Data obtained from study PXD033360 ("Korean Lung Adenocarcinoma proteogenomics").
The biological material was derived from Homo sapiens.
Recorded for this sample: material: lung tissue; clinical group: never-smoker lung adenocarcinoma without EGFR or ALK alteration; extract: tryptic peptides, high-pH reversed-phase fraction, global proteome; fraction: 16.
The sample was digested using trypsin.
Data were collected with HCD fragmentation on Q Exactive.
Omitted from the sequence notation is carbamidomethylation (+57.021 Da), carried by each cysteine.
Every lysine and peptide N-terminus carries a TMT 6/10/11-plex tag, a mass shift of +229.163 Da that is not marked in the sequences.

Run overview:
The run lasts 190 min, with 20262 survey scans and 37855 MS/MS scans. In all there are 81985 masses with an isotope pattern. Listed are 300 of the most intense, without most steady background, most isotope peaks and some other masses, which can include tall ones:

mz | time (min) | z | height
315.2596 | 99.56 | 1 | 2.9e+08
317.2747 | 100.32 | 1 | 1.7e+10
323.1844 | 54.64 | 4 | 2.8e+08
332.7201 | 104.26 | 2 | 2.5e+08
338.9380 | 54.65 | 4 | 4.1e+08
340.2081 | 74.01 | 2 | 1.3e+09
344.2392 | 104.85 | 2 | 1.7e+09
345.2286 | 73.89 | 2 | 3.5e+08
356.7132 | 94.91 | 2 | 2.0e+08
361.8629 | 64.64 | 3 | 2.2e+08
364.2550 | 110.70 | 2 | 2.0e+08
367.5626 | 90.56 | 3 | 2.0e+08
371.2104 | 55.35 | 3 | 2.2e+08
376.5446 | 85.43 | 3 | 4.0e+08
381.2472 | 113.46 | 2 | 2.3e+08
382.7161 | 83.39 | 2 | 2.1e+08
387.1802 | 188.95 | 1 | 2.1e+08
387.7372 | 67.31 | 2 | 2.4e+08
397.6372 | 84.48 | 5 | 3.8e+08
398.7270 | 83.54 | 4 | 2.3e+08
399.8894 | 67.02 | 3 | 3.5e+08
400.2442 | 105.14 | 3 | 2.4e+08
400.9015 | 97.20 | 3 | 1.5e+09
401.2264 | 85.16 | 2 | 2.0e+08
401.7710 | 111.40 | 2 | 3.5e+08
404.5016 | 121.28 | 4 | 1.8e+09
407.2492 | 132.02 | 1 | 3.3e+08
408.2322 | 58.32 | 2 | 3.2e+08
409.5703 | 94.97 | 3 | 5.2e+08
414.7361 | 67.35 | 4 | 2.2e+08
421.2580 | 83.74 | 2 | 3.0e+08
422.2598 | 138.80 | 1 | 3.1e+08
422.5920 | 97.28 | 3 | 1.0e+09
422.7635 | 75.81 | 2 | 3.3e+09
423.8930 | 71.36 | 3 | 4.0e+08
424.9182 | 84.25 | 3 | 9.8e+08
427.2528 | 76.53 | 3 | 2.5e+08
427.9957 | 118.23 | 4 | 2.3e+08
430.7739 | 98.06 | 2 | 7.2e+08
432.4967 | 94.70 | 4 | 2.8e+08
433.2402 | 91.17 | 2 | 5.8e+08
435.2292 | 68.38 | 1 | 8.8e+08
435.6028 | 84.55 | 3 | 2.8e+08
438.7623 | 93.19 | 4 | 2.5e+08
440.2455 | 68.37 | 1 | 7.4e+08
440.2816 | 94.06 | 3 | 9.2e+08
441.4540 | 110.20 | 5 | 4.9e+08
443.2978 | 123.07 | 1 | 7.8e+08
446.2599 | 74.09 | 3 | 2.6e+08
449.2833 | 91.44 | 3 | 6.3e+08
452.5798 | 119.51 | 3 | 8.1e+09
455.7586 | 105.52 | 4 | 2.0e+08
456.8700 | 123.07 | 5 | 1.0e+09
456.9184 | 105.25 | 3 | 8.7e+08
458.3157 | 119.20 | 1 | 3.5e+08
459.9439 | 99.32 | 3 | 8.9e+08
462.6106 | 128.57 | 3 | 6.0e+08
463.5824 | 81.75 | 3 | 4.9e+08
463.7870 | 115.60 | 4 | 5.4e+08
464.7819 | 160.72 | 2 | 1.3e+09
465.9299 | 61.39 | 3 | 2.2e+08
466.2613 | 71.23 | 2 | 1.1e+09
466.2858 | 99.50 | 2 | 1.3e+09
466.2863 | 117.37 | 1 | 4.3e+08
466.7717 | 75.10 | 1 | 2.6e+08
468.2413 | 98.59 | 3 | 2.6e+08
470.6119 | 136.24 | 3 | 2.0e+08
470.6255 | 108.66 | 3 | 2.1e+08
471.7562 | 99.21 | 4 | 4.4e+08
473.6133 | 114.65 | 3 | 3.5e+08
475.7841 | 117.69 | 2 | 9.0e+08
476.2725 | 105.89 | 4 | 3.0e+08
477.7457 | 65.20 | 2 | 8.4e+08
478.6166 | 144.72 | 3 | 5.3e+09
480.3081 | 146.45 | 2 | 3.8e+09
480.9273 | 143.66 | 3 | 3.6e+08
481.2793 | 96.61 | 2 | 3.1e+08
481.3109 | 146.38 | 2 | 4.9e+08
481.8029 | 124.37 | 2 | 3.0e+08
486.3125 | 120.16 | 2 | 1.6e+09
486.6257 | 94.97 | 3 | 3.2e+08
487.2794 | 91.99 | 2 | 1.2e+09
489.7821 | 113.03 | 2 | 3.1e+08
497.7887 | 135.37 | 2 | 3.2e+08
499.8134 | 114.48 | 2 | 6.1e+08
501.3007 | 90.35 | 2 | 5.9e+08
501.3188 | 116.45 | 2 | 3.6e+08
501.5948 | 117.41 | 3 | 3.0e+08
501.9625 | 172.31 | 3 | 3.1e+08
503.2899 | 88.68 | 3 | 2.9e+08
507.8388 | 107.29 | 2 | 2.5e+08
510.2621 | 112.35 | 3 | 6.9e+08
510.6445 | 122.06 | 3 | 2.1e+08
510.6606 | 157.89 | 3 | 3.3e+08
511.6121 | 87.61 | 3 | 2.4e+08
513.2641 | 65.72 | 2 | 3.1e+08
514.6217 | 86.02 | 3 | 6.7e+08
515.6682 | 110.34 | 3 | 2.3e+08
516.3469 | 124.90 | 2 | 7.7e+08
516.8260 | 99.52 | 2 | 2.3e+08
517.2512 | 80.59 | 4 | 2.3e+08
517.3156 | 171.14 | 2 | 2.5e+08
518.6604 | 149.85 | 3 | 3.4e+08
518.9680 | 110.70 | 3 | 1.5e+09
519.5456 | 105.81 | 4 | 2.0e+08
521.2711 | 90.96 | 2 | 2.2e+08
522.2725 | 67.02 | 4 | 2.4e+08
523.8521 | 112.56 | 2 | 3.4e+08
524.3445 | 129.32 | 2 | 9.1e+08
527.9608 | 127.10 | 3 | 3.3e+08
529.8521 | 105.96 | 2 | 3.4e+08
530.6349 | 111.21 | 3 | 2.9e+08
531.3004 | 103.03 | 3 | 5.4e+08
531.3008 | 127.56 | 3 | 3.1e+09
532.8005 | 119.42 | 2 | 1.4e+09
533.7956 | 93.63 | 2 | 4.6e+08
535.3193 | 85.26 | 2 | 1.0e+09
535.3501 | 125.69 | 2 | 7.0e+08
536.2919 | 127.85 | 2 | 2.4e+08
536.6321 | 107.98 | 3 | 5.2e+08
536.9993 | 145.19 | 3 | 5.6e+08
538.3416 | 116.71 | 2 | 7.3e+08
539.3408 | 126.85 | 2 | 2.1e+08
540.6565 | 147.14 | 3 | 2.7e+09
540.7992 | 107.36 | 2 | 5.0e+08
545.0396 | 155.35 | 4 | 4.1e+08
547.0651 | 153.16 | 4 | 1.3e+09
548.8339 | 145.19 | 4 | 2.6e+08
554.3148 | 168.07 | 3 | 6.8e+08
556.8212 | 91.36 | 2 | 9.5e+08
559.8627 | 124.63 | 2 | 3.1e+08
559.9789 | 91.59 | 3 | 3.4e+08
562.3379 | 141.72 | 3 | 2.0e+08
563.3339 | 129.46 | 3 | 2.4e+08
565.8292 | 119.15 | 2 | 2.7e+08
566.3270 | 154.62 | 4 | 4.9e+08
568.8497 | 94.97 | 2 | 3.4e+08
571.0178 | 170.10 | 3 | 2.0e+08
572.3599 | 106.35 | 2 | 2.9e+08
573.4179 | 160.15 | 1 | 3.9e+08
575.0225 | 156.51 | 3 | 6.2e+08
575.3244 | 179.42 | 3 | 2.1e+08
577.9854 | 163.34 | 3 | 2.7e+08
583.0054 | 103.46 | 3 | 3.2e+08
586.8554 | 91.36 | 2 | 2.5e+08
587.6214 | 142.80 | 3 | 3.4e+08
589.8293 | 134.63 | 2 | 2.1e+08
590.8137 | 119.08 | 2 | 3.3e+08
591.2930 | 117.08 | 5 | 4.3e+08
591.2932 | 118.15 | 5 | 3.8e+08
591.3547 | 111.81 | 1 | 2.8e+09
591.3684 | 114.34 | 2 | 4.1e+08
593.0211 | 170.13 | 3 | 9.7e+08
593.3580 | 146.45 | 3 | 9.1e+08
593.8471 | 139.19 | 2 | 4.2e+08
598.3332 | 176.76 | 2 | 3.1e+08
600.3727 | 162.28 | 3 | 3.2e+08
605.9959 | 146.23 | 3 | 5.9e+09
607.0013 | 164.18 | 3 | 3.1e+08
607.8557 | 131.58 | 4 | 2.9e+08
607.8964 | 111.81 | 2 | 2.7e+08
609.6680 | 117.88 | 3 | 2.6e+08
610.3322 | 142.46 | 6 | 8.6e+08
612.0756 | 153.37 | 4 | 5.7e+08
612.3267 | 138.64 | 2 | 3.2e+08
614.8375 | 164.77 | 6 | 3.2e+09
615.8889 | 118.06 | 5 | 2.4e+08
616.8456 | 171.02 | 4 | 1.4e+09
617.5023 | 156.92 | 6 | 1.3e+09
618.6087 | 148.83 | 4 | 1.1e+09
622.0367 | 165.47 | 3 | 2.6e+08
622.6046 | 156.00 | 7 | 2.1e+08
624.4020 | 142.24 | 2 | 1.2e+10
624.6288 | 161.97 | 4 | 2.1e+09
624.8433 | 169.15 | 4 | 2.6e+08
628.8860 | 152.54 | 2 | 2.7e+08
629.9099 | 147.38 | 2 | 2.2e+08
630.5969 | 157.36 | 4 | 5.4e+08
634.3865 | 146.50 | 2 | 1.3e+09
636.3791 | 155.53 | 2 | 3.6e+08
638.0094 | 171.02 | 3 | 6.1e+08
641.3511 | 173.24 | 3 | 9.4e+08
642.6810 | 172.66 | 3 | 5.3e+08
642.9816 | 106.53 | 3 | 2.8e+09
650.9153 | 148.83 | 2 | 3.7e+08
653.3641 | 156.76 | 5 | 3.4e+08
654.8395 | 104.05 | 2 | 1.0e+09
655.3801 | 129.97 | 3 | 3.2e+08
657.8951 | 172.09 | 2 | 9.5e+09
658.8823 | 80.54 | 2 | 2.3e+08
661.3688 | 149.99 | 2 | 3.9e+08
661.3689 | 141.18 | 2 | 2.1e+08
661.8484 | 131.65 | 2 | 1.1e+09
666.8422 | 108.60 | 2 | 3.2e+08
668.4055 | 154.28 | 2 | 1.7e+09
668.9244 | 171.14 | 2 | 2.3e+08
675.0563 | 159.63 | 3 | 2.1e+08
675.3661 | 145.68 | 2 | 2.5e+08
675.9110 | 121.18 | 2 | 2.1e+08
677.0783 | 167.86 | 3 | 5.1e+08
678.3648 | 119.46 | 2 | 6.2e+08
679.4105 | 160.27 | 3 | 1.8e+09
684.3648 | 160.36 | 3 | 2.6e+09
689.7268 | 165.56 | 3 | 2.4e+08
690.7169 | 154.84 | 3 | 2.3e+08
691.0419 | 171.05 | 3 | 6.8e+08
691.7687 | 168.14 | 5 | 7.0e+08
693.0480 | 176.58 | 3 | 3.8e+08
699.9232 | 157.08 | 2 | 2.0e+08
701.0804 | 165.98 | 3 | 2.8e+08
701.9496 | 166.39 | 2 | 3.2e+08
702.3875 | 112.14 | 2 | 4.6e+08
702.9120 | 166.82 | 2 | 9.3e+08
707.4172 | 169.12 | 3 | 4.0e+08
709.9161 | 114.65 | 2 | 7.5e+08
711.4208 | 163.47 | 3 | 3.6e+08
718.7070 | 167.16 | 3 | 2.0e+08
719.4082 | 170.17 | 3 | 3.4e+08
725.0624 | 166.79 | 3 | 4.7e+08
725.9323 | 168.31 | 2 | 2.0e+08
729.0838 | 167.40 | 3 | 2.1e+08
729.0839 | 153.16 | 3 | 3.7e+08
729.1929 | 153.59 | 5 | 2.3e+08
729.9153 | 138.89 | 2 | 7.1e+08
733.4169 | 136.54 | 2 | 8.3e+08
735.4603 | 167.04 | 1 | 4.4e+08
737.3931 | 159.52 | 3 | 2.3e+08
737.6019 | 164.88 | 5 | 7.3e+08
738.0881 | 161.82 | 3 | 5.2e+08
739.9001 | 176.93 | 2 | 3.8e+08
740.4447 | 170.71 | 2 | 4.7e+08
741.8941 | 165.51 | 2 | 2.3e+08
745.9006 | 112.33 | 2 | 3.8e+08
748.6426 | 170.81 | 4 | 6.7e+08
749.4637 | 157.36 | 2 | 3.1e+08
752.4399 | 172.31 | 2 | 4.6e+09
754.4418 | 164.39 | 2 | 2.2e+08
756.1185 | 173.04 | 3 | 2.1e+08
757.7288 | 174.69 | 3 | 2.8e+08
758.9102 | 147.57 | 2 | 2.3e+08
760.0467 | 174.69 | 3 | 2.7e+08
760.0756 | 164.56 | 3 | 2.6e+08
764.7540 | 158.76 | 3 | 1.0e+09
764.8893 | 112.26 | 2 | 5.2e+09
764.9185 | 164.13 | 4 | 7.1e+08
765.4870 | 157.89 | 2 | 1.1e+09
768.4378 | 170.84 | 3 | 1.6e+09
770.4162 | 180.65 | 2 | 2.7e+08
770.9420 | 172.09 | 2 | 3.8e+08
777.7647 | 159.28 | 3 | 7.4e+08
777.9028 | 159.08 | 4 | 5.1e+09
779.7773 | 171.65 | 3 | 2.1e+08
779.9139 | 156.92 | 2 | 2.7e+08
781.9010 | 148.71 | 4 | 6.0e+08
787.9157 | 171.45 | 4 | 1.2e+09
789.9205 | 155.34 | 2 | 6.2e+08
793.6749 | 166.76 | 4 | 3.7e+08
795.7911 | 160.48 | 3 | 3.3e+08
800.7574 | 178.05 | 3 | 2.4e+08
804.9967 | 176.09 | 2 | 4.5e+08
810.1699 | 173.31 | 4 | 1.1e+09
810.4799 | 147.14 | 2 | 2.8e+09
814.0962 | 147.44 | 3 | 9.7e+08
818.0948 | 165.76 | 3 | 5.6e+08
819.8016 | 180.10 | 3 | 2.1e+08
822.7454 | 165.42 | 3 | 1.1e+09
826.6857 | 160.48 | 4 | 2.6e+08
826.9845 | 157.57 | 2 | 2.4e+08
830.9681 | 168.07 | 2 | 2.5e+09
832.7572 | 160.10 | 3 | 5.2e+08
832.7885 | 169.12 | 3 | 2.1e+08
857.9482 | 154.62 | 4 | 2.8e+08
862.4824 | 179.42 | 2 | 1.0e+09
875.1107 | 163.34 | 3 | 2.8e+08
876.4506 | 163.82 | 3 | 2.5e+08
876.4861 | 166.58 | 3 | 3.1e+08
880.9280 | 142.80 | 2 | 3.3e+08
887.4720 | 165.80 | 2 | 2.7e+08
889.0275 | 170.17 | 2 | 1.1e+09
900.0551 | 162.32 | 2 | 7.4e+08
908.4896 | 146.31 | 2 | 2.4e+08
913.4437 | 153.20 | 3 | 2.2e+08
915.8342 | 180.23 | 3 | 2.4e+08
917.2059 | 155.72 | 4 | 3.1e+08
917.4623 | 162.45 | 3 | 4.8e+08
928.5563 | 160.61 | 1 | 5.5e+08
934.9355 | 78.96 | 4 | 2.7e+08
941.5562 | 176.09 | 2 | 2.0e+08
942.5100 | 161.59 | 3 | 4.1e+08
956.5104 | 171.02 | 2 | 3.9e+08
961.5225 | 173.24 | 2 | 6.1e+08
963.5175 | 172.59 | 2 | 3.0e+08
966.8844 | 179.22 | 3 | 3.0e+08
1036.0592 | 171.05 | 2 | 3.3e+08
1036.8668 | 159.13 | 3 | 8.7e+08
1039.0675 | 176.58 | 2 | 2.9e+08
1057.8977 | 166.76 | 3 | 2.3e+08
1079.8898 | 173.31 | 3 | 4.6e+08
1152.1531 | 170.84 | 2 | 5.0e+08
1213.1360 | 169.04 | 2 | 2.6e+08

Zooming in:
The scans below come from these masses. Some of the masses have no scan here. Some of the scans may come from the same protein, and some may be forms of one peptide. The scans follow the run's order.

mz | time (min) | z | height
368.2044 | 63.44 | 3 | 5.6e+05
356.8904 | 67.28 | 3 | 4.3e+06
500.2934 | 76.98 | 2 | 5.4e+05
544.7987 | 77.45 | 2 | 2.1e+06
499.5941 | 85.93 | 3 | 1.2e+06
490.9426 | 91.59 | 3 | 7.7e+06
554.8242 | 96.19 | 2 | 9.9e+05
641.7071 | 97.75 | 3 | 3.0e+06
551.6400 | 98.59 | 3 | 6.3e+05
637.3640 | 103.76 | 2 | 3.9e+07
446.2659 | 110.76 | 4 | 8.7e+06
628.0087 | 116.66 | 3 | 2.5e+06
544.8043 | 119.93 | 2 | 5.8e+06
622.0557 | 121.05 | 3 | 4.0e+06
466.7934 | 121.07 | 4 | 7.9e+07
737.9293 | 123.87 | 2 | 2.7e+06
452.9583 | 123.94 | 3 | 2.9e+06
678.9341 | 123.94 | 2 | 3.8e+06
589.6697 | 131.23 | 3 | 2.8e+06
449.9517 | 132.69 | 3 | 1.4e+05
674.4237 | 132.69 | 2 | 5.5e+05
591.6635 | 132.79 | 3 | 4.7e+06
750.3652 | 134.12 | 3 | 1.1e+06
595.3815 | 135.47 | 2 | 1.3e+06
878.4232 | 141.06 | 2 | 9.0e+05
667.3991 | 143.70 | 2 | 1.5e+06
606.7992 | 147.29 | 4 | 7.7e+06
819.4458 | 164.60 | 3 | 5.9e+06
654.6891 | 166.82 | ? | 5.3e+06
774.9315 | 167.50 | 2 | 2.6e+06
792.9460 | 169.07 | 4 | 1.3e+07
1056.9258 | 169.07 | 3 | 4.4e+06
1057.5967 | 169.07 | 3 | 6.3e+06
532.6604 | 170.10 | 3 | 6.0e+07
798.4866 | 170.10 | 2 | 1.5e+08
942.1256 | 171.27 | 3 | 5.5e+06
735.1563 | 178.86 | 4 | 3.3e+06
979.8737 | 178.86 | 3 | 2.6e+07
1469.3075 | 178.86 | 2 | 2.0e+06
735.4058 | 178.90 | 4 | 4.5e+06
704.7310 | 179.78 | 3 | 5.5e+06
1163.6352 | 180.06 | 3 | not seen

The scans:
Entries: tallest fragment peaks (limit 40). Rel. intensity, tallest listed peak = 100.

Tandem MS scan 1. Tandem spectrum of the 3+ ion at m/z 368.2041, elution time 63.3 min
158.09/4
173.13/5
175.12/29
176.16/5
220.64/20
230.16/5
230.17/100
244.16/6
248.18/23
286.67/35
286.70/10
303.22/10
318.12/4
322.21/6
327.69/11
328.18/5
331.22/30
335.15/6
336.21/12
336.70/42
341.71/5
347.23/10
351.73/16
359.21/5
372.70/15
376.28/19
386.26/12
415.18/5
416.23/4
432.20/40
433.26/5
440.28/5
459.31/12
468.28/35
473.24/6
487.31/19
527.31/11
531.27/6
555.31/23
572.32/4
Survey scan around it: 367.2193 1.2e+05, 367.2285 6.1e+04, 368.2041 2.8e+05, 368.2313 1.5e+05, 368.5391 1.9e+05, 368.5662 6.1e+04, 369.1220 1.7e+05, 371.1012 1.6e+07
What each peak is:
y1	175.12
y2	335.15
y3	432.20
y4	531.27
y6++	372.70
b1	359.21
b2	416.23
b3++	286.67
b4++	336.21
y1-NH3	158.09
y2-NH3	318.12
y3-NH3	415.18
b3-NH3	555.31
b4-NH3++	327.69
a1	331.22
intact tag	230.17
Call: EGRVPCR - 99%

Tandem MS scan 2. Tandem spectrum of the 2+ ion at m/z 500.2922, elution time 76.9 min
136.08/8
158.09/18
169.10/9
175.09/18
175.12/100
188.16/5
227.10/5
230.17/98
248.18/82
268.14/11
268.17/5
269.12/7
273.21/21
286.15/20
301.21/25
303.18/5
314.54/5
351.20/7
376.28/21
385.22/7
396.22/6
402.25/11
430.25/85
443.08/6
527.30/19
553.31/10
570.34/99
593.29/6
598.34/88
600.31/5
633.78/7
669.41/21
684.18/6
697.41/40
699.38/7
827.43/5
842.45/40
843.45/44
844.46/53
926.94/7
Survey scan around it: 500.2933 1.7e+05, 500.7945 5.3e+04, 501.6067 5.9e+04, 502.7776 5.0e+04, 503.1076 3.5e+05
What each peak is:
y1	175.12
y4	430.25
y5	527.30
y6	598.34
y7	699.38
b1	301.21
b2	402.25
b4	570.34
y1-NH3	158.09
a1	273.21
int. AP	169.10
intact tag	230.17
Call: ATAPASPR - 90%

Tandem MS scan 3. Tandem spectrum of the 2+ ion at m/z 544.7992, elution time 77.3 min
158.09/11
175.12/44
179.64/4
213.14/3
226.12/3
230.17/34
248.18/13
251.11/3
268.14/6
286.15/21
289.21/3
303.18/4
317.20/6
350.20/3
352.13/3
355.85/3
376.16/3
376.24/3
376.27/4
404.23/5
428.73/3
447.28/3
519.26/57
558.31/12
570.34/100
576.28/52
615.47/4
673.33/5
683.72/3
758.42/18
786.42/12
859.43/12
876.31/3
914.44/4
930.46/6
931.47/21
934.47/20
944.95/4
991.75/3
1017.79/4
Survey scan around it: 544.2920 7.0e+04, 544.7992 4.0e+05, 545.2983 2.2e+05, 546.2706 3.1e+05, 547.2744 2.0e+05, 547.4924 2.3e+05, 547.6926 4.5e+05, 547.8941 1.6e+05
What each peak is:
y1	175.12
y2	303.18
y5	570.34
b1	317.20
b2	404.23
b3	519.26
b4	576.28
b5	673.33
b6	786.42
y1-NH3	158.09
y2-NH3	286.15
a1	289.21
a2	376.24
a6	758.42
intact tag	230.17
Call: SSDGPIQR - 99%

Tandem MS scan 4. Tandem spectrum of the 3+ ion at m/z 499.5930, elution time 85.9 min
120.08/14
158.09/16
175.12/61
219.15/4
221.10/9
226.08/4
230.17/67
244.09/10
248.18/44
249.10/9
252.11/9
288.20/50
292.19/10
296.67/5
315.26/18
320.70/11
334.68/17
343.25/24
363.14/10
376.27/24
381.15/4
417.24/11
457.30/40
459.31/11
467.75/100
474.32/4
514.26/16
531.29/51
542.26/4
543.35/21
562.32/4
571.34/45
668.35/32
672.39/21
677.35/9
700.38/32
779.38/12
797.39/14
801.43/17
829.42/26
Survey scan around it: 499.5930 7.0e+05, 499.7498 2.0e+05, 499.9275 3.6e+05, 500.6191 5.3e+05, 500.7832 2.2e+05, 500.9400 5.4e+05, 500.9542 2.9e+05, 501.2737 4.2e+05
What each peak is:
y1	175.12
y2	288.20
y3	417.24
y4	531.29
y5	668.35
y5++	334.68
y6	797.39
b1	343.25
b2	457.30
b3	571.34
b4	700.38
b5	829.42
y1-NH3	158.09
y4-NH3	514.26
y6-H2O	779.38
a1	315.26
a3	543.35
a4	672.39
a5	801.43
int. NE-H2O	226.08
int. NE	244.09
int. HN	252.11
int. EHN-H2O	363.14
int. EHN	381.15
intact tag	230.17
Call: LNNEEHNELR - 99%

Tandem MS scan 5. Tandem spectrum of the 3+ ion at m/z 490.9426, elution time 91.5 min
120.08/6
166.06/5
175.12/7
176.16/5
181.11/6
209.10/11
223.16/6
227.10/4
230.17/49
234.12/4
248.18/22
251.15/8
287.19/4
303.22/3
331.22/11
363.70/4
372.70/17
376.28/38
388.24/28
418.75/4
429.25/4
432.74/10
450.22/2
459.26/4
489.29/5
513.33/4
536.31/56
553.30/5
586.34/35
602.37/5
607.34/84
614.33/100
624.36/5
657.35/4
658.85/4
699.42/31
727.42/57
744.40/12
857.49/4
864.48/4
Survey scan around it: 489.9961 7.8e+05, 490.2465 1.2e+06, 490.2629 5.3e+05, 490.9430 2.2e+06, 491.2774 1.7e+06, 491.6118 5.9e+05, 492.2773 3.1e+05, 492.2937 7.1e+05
What each peak is:
y1	376.28
y2	536.31
y3	607.34
y4	744.40
y4++	372.70
y5	857.49
y5++	429.25
b1	331.22
b2	388.24
b4	614.33
b5	727.42
b6	864.48
b6++	432.74
b7-H2O++	459.26
a1	303.22
a4	586.34
a5	699.42
int. HA-CO	181.11
int. HA	209.10
int. LH-CO	223.16
int. PE	227.10
int. LH	251.15
intact tag	230.17
Call: TGPELHACK - 99%

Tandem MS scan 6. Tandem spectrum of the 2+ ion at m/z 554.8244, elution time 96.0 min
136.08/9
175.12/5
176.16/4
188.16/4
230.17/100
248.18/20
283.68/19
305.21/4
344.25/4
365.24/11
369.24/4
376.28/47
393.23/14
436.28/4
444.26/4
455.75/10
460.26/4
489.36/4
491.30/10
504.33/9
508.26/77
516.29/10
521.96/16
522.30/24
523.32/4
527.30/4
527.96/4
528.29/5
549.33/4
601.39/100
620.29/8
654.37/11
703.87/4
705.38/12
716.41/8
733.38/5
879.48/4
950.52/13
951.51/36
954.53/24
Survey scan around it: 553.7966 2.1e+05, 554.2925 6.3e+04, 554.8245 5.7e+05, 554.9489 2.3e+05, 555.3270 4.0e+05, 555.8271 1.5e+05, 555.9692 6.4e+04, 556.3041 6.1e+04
What each peak is: nothing assigned
Call: unknown

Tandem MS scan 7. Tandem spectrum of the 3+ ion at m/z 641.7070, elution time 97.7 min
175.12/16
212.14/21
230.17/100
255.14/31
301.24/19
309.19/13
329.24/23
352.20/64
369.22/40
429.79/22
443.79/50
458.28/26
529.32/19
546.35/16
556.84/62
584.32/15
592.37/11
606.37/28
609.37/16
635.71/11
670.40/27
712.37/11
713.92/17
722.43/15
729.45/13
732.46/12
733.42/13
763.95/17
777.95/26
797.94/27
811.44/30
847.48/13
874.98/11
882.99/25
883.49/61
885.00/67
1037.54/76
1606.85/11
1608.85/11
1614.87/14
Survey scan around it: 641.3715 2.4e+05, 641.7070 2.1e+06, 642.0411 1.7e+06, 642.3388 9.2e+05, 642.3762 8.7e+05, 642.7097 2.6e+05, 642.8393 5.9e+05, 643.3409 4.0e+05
What each peak is:
y1	175.12
y3	369.22
y5	584.32
y6	712.37
y7	811.44
y9	1037.54
y11++	733.42
y12++	797.94
b1	329.24
b2	458.28
b3	529.32
b4++	443.79
b6++	556.84
b7++	606.37
b8++	670.40
b9++	713.92
b10++	777.95
y2-NH3	255.14
y3-NH3	352.20
a1	301.24
precursor-H2O+++	635.71
intact tag	230.17
Call: VEAKPEVQSQPPR - 99%

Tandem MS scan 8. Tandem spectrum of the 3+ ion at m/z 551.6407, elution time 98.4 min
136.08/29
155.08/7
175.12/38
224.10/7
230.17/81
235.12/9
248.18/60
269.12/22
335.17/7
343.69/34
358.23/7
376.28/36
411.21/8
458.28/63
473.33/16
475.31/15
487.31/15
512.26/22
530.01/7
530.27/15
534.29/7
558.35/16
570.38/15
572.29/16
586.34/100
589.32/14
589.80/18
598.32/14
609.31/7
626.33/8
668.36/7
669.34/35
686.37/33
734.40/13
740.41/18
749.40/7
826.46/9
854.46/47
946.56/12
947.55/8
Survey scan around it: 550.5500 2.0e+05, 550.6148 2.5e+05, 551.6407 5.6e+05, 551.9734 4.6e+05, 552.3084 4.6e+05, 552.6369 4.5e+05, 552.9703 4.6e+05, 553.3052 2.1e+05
What each peak is:
y1	175.12
y5	589.32
y6	686.37
y6++	343.69
y10++	534.29
y11++	598.32
b2	458.28
b3	586.34
b5	740.41
b6	854.46
y5-NH3	572.29
y6-H2O	668.36
y6-NH3	669.34
y6-NH3++	335.17
y11-NH3++	589.80
a3	558.35
a6	826.46
int. PG	155.08
int. PGN	269.12
int. PGSNR	512.26
intact tag	230.17
Call: LDQPGNLPGSNRR - 99%

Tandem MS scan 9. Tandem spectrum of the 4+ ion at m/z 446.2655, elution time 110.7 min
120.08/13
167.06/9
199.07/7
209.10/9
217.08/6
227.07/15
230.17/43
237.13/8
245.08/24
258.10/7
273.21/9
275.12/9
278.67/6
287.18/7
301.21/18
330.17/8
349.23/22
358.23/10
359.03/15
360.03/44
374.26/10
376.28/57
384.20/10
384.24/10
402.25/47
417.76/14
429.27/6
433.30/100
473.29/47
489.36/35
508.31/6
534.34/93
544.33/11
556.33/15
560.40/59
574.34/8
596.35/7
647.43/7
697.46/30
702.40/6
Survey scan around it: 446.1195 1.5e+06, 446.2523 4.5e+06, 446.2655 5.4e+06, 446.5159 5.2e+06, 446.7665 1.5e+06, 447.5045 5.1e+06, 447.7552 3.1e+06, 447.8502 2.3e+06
What each peak is:
y1	376.28
y2	489.36
y3	560.40
y4	697.46
y4++	349.23
y5++	417.76
b1	301.21
b2	402.25
b3	473.29
b4	574.34
b5	702.40
y8-NH3++	596.35
b2-H2O	384.24
b4-H2O	556.33
a1	273.21
a2	374.26
int. HA	209.10
int. VH	237.13
int. HH	275.12
int. FVH	384.20
Imm-F	120.08
intact tag	230.17
Call: ATATQFVHHALK - 99%

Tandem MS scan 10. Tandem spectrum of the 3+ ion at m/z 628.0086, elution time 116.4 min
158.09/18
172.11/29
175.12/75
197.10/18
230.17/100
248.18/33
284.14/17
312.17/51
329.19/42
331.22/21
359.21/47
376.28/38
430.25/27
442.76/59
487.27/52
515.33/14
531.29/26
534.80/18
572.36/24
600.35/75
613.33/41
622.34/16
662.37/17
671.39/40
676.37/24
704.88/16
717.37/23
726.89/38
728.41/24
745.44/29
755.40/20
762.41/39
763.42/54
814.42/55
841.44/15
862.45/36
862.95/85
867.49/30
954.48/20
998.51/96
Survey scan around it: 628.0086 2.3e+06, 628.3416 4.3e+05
What each peak is:
y1	175.12
y3	329.19
y5	531.29
y6	717.37
y7	814.42
y9	998.51
y15++	762.41
b1	359.21
b2	430.25
b3	487.27
b4	600.35
b5	671.39
b6	728.41
b7++	442.76
b9++	534.80
b11++	676.37
b12++	726.89
y1-NH3	158.09
y3-NH3	312.17
b7-NH3	867.49
a1	331.22
a4	572.36
precursor-NH3+++	622.34
int. PW	284.14
intact tag	230.17
Call: EAGLAGRPSPWTTPGR - 99%

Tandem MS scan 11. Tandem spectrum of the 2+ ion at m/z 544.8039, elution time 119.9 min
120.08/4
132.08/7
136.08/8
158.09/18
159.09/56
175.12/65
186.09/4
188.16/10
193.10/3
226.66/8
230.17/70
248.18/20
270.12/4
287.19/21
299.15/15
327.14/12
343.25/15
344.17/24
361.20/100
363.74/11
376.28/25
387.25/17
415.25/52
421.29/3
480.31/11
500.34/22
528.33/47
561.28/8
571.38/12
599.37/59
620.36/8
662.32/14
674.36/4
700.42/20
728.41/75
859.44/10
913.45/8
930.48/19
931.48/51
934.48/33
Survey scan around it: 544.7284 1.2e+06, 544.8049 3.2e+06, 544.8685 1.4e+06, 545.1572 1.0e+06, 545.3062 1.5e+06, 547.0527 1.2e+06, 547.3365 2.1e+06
What each peak is:
y1	175.12
y2	361.20
y4	561.28
y5	674.36
b1	287.19
b2	415.25
b3	528.33
b4	599.37
b5	728.41
y1-NH3	158.09
y2-NH3	344.17
a2	387.25
a3	500.34
a4	571.38
a5	700.42
Imm-W	159.09
intact tag	230.17
Call: GQLAEWR - 99%

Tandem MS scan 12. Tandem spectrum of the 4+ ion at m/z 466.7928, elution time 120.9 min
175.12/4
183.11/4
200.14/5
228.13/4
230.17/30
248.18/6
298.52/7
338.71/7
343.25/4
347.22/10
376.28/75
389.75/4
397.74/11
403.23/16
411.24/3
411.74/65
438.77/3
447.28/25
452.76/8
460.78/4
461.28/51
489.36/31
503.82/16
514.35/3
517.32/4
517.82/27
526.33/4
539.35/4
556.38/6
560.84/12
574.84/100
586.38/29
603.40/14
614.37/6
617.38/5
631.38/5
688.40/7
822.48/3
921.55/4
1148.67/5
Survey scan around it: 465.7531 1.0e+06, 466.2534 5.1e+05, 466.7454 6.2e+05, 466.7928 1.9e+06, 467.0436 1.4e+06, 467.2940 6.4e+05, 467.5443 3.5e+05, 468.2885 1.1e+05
What each peak is:
y1	376.28
y2	489.36
y3	603.40
b3	556.38
b4++	347.22
b5	822.48
b5++	411.74
b6	921.55
b6++	461.28
b7++	517.82
b8	1148.67
b8++	574.84
b9++	631.38
b10++	688.40
b3-NH3	539.35
b4-NH3++	338.71
b5-NH3++	403.23
b6-NH3++	452.76
int. IN-CO	200.14
int. IN	228.13
intact tag	230.17
Call: GIRHEVININLK - 99%

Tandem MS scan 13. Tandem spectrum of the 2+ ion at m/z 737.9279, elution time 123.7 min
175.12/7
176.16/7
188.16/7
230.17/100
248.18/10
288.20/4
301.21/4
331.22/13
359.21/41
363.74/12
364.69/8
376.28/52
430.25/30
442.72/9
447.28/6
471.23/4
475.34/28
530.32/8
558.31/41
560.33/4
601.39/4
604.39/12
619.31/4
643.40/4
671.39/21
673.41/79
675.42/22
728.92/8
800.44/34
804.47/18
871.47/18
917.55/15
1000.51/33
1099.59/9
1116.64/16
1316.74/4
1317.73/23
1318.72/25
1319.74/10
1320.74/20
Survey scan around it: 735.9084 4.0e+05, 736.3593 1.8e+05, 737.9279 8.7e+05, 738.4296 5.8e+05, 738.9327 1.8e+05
What each peak is:
y1	376.28
y2	475.34
y3	604.39
y4	675.42
y5	804.47
y6	917.55
y8	1116.64
b1	359.21
b2	430.25
b3	558.31
b4	671.39
b5	800.44
b6	871.47
b7	1000.51
b8	1099.59
a1	331.22
a3	530.32
a4	643.40
precursor-H2O++	728.92
intact tag	230.17
Call: EAQLEAEVK - 99%

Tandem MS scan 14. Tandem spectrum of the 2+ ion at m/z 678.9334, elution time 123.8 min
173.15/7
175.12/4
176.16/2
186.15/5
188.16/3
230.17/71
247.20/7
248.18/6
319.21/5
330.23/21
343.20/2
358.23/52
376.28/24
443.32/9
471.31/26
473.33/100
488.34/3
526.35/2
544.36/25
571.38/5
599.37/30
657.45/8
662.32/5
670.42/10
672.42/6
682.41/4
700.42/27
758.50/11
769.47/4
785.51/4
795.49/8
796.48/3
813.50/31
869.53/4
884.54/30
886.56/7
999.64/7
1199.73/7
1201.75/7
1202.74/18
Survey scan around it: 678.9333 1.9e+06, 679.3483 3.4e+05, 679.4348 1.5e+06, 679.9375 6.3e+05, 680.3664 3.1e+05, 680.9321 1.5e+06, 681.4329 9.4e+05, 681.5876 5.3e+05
What each peak is:
y1	376.28
y2	473.33
y3	544.36
y4	657.45
y5	758.50
y6	886.56
y7	999.64
b1	358.23
b2	471.31
b3	599.37
b4	700.42
b5	813.50
b6	884.54
y3-H2O	526.35
y6-NH3	869.53
b4-H2O	682.41
b5-H2O	795.49
a1	330.23
a2	443.32
a3	571.38
a4	672.42
a5	785.51
precursor-NH3++	670.42
int. LQT	343.20
intact tag	230.17
Call: QLQTLAPK - 99%

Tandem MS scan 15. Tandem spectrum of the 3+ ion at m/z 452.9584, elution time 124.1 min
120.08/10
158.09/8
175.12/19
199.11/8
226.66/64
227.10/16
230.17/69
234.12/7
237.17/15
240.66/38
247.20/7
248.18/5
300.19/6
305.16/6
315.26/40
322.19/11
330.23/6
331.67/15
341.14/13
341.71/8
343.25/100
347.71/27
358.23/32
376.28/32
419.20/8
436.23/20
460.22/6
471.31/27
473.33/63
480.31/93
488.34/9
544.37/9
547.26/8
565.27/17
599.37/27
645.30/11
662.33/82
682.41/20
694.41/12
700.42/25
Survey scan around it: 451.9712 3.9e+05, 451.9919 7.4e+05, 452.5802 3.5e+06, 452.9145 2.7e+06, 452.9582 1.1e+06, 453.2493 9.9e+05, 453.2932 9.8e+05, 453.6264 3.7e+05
The same neutral mass as scan 14, in a different charge state and at about the same time. Recurring here: that scan's b1, b2, b3, b4, y1, y2 and y3.
What each peak is:
y1	376.28
y2	473.33
y2++	237.17
y3	544.37
b1	358.23
b2	471.31
b3	599.37
b4	700.42
b4-H2O	682.41
a1	330.23
intact tag	230.17
Call: QLQTLAPK - 99%
Likely interfering peptide: LHVDPENFR, 3+, precursor 452.58. Ions: y1 175.12, y2 322.19, y3 436.23, b2 480.31, y4 565.27, y5 662.33, b4 694.41

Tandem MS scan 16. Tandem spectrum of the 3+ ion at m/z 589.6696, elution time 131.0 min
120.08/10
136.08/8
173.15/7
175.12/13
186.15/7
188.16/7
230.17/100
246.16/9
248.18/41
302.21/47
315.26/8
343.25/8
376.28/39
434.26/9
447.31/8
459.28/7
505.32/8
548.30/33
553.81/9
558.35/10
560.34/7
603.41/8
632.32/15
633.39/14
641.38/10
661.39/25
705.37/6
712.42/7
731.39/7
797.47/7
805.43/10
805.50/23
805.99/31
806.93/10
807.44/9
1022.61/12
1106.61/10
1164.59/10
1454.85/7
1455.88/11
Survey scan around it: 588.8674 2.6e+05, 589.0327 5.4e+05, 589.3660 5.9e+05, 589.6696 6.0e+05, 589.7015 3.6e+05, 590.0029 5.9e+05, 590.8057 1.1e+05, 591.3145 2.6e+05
What each peak is:
y1	376.28
y3	603.41
y3++	302.21
y7	1106.61
y7++	553.81
b2	434.26
b3	548.30
b4	661.39
b8	1164.59
a4	633.39
Imm-F	120.08
Imm-Y	136.08
intact tag	230.17
Call: GFNLPYQDARK - 95%

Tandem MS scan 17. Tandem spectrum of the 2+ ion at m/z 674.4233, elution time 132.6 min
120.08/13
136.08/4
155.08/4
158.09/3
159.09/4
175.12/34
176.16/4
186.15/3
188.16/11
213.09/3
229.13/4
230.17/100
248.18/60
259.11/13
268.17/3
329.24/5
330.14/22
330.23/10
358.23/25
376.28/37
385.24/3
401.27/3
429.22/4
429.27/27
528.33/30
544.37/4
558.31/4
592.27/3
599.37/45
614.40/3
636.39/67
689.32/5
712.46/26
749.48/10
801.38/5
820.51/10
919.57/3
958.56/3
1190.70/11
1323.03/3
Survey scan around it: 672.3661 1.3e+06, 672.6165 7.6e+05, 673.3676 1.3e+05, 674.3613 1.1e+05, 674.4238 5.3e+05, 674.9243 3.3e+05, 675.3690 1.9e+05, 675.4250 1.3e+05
What each peak is:
y1	376.28
y3	636.39
y4	749.48
y5	820.51
y6	919.57
b1	358.23
b2	429.27
b3	528.33
b4	599.37
b5	712.46
a1	330.23
a2	401.27
Imm-Y	136.08
intact tag	230.17
Call: QAVALPYK - 99%

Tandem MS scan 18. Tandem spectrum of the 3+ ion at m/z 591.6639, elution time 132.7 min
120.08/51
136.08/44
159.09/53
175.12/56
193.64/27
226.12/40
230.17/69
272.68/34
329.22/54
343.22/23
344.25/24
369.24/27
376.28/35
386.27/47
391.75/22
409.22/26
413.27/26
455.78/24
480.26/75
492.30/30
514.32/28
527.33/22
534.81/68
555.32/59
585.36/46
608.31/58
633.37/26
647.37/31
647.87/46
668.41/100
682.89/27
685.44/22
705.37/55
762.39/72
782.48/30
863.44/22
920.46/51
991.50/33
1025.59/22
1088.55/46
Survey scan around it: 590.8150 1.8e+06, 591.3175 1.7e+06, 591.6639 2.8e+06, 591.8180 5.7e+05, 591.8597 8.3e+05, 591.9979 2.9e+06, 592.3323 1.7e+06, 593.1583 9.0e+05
What each peak is:
y1	175.12
y3	409.22
y4	480.26
y5	608.31
y6	705.37
y7	762.39
y8	863.44
y9	920.46
y10	991.50
y11	1088.55
b1	386.27
b1++	193.64
b3	685.44
b3++	343.22
b4	782.48
b4++	391.75
b6++	455.78
b8++	534.81
b10++	647.37
b11++	682.89
b2-NH3	555.32
b3-NH3	668.41
int. PQ	226.12
Imm-F	120.08
Imm-W	159.09
intact tag	230.17
b10++ iso1	647.87
Call: RWLPAGTGPQAFSR - 99%

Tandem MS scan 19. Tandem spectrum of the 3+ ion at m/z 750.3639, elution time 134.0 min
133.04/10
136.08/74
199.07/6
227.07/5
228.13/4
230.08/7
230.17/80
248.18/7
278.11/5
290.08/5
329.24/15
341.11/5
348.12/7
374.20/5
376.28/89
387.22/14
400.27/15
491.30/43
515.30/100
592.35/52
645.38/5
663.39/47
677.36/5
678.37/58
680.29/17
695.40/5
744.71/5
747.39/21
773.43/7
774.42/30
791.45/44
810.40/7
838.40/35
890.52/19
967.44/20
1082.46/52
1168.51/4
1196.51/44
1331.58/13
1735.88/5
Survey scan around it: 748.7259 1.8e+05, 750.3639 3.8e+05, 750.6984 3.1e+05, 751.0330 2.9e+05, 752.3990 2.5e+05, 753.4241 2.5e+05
What each peak is:
y1	376.28
y2	491.30
y3	592.35
y4	663.39
y5	791.45
y6	890.52
b1	329.24
b2	400.27
b3	515.30
b4	678.37
b5	838.40
b6	967.44
b7	1082.46
b8	1196.51
y4-H2O	645.38
y5-H2O	773.43
y5-NH3	774.42
y5-H2O++	387.22
a5	810.40
a8	1168.51
int. VQ	228.13
int. DN	230.08
int. NY	278.11
int. CE	290.08
Imm-C(cam)	133.04
Imm-Y	136.08
intact tag	230.17
Call: VADYCEDNYVQATDK - 99%

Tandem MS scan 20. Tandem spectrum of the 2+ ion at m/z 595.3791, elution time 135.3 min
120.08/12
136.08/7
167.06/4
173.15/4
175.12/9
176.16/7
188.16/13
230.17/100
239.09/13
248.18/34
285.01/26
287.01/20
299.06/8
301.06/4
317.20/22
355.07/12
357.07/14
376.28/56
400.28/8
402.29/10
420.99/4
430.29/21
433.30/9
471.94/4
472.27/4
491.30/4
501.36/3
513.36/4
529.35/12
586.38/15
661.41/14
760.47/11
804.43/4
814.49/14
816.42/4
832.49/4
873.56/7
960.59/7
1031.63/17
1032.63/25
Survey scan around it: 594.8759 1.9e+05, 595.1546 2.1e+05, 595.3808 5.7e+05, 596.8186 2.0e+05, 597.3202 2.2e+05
What each peak is:
y1	376.28
y2	491.30
y4	661.41
y5	760.47
y6	873.56
b1	317.20
b2	430.29
b3	529.35
b4	586.38
b6	814.49
a2	402.29
a3	501.36
intact tag	230.17
Call: SLVGLDK - 99%

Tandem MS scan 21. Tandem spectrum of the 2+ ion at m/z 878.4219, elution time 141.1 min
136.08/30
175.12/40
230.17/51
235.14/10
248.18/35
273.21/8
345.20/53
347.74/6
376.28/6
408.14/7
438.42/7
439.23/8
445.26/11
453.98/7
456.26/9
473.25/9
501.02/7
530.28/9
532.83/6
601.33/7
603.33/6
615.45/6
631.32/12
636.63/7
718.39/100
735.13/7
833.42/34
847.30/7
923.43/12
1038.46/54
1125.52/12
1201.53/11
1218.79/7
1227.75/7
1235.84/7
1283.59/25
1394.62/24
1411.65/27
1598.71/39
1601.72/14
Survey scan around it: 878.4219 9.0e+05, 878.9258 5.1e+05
What each peak is:
y1	175.12
y4	456.26
y6	718.39
y7	833.42
y9	1125.52
y11	1283.59
y12	1411.65
b1	345.20
b2	473.25
b3	530.28
b4	631.32
b6	923.43
b7	1038.46
b8	1201.53
y4-NH3	439.23
a2	445.26
a4	603.33
int. YED	408.14
Imm-Y	136.08
intact tag	230.17
Call: DQGTYEDYVE[Dehydrated]GLR - 85%

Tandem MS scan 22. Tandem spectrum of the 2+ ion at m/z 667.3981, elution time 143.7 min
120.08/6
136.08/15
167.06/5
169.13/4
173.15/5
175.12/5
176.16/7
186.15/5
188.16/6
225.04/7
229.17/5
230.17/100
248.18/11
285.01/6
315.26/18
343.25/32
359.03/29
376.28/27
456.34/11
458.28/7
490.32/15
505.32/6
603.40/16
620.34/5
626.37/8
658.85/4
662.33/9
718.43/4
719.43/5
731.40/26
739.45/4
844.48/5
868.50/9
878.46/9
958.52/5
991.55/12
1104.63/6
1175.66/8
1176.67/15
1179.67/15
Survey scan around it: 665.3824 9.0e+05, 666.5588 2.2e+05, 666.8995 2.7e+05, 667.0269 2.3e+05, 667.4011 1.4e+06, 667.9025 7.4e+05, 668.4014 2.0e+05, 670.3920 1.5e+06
What each peak is:
y1	376.28
y2	490.32
y3	603.40
y4	718.43
y5	878.46
y6	991.55
b1	343.25
b2	456.34
b4	731.40
b5	844.48
b6	958.52
a1	315.26
intact tag	230.17
Call: LLCDINK - 99%

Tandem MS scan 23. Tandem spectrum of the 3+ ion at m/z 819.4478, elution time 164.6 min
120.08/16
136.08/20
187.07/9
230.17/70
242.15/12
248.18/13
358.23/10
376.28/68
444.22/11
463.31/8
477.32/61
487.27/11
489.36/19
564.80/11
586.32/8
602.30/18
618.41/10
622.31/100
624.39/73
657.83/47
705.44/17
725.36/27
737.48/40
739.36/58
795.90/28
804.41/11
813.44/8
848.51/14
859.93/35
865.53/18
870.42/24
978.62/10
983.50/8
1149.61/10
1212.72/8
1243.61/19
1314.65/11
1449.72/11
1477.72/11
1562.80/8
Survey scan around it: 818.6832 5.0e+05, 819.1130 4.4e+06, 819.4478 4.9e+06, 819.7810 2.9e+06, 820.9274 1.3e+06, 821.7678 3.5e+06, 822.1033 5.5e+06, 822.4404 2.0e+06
What each peak is:
y1	376.28
y2	477.32
y3	624.39
y4	737.48
y5	865.53
y6	978.62
y8	1212.72
b1	358.23
b2	487.27
b3	602.30
b5++	444.22
b7++	564.80
b8	1243.61
b8++	622.31
b9	1314.65
b9++	657.83
b10	1477.72
b10++	739.36
b11++	795.90
b12++	859.93
y5-NH3	848.51
b5-NH3	870.42
b6-NH3	983.50
a10	1449.72
precursor-NH3+++	813.44
int. DA	187.07
int. IQ	242.15
Imm-F	120.08
Imm-Y	136.08
intact tag	230.17
Call: QEDREIQDAYLQLFTK picked at isotope +1 - 99%

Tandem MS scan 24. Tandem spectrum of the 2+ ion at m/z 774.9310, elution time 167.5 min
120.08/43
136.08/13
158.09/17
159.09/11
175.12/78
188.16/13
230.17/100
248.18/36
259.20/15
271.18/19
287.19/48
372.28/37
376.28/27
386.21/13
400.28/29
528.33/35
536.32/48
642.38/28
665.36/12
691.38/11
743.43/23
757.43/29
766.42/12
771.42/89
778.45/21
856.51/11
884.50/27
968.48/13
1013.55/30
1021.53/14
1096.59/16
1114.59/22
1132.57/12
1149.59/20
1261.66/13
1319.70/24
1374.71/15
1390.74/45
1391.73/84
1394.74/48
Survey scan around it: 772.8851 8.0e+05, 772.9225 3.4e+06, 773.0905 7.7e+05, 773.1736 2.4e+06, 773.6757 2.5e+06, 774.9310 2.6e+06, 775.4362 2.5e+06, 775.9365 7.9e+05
What each peak is:
y1	175.12
y4	536.32
y5	665.36
y6	778.45
y8	1021.53
y9	1149.59
b1	287.19
b2	400.28
b3	528.33
b4	642.38
b5	771.42
b6	884.50
b7	1013.55
b8	1114.59
b9	1261.66
y1-NH3	158.09
y2-NH3	271.18
y9-NH3	1132.57
b8-H2O	1096.59
a1	259.20
a2	372.28
a5	743.43
a6	856.51
precursor-NH3++	766.42
Imm-F	120.08
intact tag	230.17
Call: GIQNEIETFLR - 99%

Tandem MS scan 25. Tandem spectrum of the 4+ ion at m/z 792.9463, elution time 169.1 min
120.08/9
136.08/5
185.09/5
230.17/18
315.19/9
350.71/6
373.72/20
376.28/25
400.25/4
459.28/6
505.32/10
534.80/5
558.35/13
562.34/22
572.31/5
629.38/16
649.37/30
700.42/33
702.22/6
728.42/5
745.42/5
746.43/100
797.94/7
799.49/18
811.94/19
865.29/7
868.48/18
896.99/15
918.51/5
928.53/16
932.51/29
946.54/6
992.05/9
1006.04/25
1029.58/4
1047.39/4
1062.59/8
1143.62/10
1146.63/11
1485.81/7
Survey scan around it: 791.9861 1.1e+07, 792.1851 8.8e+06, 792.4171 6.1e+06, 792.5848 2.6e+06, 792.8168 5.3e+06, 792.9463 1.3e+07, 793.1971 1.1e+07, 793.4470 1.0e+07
What each peak is:
y1	376.28
y2	505.32
y3	562.34
y4	649.37
y5	746.43
y5++	373.72
y7	946.54
b2	459.28
b3	558.35
b4	629.38
b5	700.42
b6	799.49
b7	928.53
b8	1029.58
b10	1143.62
b13	1485.81
b14++	811.94
b15++	868.48
b16++	896.99
b17++	932.51
b18++	1006.04
b19++	1062.59
y5-H2O	728.42
b21-H2O++	1146.63
int. PS	185.09
Imm-F	120.08
intact tag	230.17
Call: TQVAAVETGGITQHIGAFLVSLPSGEK - 99%

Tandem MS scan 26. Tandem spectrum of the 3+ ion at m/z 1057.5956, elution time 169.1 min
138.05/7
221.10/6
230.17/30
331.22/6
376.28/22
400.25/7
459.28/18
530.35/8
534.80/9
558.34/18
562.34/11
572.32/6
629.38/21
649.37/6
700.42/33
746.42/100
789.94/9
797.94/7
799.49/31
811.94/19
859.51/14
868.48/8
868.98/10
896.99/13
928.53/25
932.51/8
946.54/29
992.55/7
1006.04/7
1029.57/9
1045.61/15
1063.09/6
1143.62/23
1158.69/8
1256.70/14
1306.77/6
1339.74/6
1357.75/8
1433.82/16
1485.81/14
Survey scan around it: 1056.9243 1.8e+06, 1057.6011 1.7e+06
What each peak is:
y1	376.28
y3	562.34
y4	649.37
y5	746.42
y6	859.51
y7	946.54
y8	1045.61
y9	1158.69
y12	1433.82
b1	331.22
b2	459.28
b3	558.34
b4	629.38
b5	700.42
b6	799.49
b7	928.53
b8	1029.57
b10	1143.62
b11	1256.70
b12	1357.75
b13	1485.81
b14++	811.94
b15++	868.48
b16++	896.99
b17++	932.51
b18++	1006.04
b12-H2O	1339.74
a3	530.35
intact tag	230.17
b15++ iso1	868.98
Call: TQVAAVETGGITQHIGAFLVSLPSGEK picked at isotope +2 - 99%

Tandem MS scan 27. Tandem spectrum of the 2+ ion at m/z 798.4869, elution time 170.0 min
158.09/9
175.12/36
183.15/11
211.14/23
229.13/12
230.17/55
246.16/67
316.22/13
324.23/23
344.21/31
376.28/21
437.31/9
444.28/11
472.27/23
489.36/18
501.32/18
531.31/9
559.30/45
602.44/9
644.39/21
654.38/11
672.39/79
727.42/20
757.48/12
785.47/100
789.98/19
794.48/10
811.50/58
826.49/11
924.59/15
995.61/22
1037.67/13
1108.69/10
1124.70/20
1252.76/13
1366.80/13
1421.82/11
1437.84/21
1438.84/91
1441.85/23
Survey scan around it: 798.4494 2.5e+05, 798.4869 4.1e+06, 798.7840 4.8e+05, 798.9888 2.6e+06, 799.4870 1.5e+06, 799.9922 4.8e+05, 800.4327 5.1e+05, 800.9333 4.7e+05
What each peak is:
y1	175.12
y2	246.16
y7	811.50
y8	924.59
y9	1037.67
y10	1124.70
y11	1252.76
b1	344.21
b2	472.27
b3	559.30
b4	672.39
b5	785.47
b7	995.61
b8	1108.69
y1-NH3	158.09
y2-NH3	229.13
y7-NH3	794.48
b4-H2O	654.38
a1	316.22
a2	444.28
a3	531.31
a4	644.39
a5	757.48
precursor-NH3++	789.98
int. IP-CO	183.15
int. IP	211.14
int. LIP	324.23
int. LIPL	437.31
intact tag	230.17
Call: NQSLIPLLLEAR - 99%

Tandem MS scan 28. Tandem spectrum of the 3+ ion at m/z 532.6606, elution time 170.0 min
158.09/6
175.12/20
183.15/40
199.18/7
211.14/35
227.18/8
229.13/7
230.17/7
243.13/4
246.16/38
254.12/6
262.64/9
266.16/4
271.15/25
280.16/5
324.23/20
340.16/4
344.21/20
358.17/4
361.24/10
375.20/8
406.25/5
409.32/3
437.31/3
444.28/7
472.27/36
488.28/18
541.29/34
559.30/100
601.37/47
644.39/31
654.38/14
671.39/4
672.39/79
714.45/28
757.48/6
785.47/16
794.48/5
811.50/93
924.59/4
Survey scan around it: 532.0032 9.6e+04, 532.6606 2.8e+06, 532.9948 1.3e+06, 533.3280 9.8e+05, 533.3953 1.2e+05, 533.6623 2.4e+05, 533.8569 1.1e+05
The same neutral mass as scan 27, at another charge and at about the same time. Shared peaks include scan 27's b2, b3, b4, b5, y1, y2, y7 and y8.
What each peak is:
y1	175.12
y2	246.16
y3	375.20
y4	488.28
y5	601.37
y6	714.45
y7	811.50
y7++	406.25
y8	924.59
b1	344.21
b2	472.27
b3	559.30
b4	672.39
b5	785.47
y1-NH3	158.09
y2-NH3	229.13
y3-NH3	358.17
y7-NH3	794.48
b3-H2O	541.29
b4-H2O	654.38
a2	444.28
a4	644.39
a5	757.48
int. IP-CO	183.15
int. LI-CO	199.18
int. IP	211.14
int. LI	227.18
int. LE	243.13
int. LIP	324.23
int. LIPL	437.31
intact tag	230.17
Call: NQSLIPLLLEAR - 99%

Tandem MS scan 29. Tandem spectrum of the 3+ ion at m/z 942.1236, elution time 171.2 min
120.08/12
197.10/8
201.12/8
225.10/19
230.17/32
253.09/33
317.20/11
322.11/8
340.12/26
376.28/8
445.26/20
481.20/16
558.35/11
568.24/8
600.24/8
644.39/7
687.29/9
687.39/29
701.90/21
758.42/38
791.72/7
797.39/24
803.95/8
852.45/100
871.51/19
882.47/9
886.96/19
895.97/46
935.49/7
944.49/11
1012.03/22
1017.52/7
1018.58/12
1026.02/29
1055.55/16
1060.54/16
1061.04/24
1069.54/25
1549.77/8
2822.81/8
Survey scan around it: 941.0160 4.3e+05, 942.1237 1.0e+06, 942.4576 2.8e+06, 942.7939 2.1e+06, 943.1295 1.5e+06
What each peak is:
y6	687.29
b1	317.20
b2	445.26
b3	558.35
b4	687.39
b5	758.42
b6	871.51
b7	1018.58
b9++	644.39
b10++	701.90
b12++	852.45
b13++	895.97
b14++	944.49
b15++	1026.02
b16++	1069.54
b13-H2O++	886.96
b14-H2O++	935.49
b15-NH3++	1017.52
b16-H2O++	1060.54
b16-NH3++	1061.04
int. SH-CO	197.10
int. SH	225.10
int. HD	253.09
int. SHD-H2O	322.11
int. SHD	340.12
int. HDLD	481.20
int. PYSHD	600.24
Imm-F	120.08
intact tag	230.17
Call: SQLEAIFLRDWDSPYSHDLDTS - 99%

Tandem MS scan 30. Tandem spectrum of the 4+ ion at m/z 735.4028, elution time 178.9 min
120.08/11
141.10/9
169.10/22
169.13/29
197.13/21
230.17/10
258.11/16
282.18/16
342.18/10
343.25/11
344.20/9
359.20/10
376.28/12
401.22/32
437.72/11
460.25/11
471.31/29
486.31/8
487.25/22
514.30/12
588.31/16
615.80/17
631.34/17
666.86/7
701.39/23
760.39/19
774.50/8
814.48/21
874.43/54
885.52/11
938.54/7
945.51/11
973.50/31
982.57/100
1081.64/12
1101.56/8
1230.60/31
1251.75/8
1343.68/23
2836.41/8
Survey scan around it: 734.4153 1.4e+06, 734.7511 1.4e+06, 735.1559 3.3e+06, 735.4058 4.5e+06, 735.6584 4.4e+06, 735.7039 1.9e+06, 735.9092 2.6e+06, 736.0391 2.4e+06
What each peak is:
y3	359.20
y4	460.25
y5	588.31
y6	701.39
y7	814.48
y8	885.52
y9	982.57
y10	1081.64
y12	1251.75
b1	343.25
b2	471.31
b3	631.34
b4	760.39
b5	874.43
b6	973.50
b7	1101.56
b8	1230.60
b9	1343.68
y3-NH3	342.18
a6	945.51
int. PA-CO	141.10
int. PA	169.10
int. PV-CO	169.13
int. PV	197.13
int. QE	258.11
int. PAI	282.18
int. PVF	344.20
int. PVFG	401.22
int. PVFGI	514.30
Imm-F	120.08
intact tag	230.17
Call: LQCENVQEIPVFGIVPAIIQTPSR picked at isotope +1 - 90%

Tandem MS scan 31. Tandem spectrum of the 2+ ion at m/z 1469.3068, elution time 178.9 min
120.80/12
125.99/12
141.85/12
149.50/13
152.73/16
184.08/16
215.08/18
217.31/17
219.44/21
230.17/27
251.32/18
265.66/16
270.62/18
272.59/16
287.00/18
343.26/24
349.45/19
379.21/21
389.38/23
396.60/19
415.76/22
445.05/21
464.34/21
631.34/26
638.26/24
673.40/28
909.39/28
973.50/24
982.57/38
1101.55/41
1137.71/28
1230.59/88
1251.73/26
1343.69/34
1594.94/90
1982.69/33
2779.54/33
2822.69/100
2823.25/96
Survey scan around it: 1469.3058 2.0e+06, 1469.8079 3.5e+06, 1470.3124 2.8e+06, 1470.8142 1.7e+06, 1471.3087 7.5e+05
What each peak is:
y9	982.57
y12	1251.73
y15	1594.94
b1	343.26
b3	631.34
b6	973.50
b7	1101.55
b8	1230.59
b9	1343.69
intact tag	230.17
Call: LQCENVQEIPVFGIVPAIIQTPSR - 90%

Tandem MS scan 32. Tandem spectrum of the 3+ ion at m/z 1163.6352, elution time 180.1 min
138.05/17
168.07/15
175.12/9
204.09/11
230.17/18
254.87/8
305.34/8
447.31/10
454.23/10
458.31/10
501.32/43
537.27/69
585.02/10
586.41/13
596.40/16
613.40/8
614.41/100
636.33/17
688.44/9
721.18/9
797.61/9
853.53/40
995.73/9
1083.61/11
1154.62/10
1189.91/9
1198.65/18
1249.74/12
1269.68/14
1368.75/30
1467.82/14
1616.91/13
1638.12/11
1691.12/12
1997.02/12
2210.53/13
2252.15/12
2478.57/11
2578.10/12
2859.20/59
What each peak is:
y1	175.12
y4	458.31
y8	853.53
y10	1083.61
y11	1198.65
y12	1269.68
y13	1368.75
y14	1467.82
b3	501.32
b4	614.41
b10	1249.74
b4-H2O	596.40
a4	586.41
int. PPNID	537.27
int. PPNIDV	636.33
intact tag	230.17
Call: ALSIPPNIDVLLCEQEVVADETPAVQAVLR - 90%

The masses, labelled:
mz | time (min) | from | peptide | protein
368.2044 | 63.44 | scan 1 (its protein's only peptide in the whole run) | EGRVPCR | MIGA2 (rests on one peptide)
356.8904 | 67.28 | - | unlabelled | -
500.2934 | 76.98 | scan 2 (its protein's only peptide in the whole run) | ATAPASPR | C6orf132 (rests on one peptide)
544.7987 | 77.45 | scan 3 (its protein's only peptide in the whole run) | SSDGPIQR | MED29 (rests on one peptide)
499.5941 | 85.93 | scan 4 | LNNEEHNELR | RIPK1
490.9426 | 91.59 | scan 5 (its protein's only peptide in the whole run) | TGPELHACK | ELAPOR1 (rests on one peptide)
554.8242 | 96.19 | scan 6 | unlabelled | -
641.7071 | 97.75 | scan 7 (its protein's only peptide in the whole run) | VEAKPEVQSQPPR | G3BP2 (rests on one peptide)
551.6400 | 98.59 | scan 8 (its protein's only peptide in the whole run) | LDQPGNLPGSNRR | MKI67 (rests on one peptide)
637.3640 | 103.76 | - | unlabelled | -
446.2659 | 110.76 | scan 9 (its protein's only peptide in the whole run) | ATATQFVHHALK | RASA1 (rests on one peptide)
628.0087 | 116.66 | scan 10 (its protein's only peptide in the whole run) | EAGLAGRPSPWTTPGR | FBLIM1 (rests on one peptide)
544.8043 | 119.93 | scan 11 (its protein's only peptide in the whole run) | GQLAEWR | IRGQ (rests on one peptide)
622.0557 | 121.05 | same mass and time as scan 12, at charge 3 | GIRHEVININLK | GSTO1
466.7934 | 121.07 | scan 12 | GIRHEVININLK | GSTO1
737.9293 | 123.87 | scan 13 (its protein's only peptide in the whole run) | EAQLEAEVK | GOPC (rests on one peptide)
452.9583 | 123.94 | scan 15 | QLQTLAPK | PLD3
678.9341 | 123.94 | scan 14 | QLQTLAPK | PLD3
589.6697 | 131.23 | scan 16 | GFNLPYQDARK | ABCF1
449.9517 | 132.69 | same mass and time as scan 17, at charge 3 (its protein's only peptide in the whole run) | QAVALPYK | MUC2 (rests on one peptide)
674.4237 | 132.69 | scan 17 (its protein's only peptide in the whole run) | QAVALPYK | MUC2 (rests on one peptide)
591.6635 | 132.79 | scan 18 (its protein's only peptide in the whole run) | RWLPAGTGPQAFSR | VASP (rests on one peptide)
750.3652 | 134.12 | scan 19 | VADYCEDNYVQATDK | ABI3
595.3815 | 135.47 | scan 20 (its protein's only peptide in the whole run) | SLVGLDK | RAB11FIP2 (rests on one peptide)
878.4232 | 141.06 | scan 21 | DQGTYEDYVE[Dehydrated]GLR | MYL6
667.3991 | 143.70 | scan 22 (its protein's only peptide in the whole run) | LLCDINK | ZFYVE16 (rests on one peptide)
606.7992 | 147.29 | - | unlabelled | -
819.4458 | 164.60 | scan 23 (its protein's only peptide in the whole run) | QEDREIQDAYLQLFTK picked at isotope +1 | PREX1 (rests on one peptide)
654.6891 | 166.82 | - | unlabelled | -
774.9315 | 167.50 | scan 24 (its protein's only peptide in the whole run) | GIQNEIETFLR | LACC1 (rests on one peptide)
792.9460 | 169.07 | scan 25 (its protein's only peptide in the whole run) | TQVAAVETGGITQHIGAFLVSLPSGEK | MTIF2 (rests on one peptide)
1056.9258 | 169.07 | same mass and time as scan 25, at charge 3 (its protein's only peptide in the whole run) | TQVAAVETGGITQHIGAFLVSLPSGEK | MTIF2 (rests on one peptide)
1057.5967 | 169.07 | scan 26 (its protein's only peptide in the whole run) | TQVAAVETGGITQHIGAFLVSLPSGEK picked at isotope +2 | MTIF2 (rests on one peptide)
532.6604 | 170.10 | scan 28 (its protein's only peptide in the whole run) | NQSLIPLLLEAR | ANKRD22 (rests on one peptide)
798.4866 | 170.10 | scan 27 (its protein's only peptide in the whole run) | NQSLIPLLLEAR | ANKRD22 (rests on one peptide)
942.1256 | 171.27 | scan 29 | SQLEAIFLRDWDSPYSHDLDTS | PLD3
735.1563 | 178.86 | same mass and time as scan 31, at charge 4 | LQCENVQEIPVFGIVPAIIQTPSR | ADAM9
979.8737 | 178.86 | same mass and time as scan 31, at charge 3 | LQCENVQEIPVFGIVPAIIQTPSR | ADAM9
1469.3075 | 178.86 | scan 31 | LQCENVQEIPVFGIVPAIIQTPSR | ADAM9
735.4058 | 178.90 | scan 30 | LQCENVQEIPVFGIVPAIIQTPSR picked at isotope +1 | ADAM9
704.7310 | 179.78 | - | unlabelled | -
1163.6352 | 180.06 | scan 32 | ALSIPPNIDVLLCEQEVVADETPAVQAVLR | ABCF1

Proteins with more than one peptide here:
- Scans 14, 15 and 29: 2 peptides of 5'-3' exonuclease PLD3 (PLD3, Q8IV08). These scans cover residues 150-157 and 458-479 of its 490 residues.
- Scans 16 and 32: 2 peptides of ATP-binding cassette sub-family F member 1 (ABCF1, Q8NE71). These scans cover residues 353-382 and 714-724 of its 845 residues.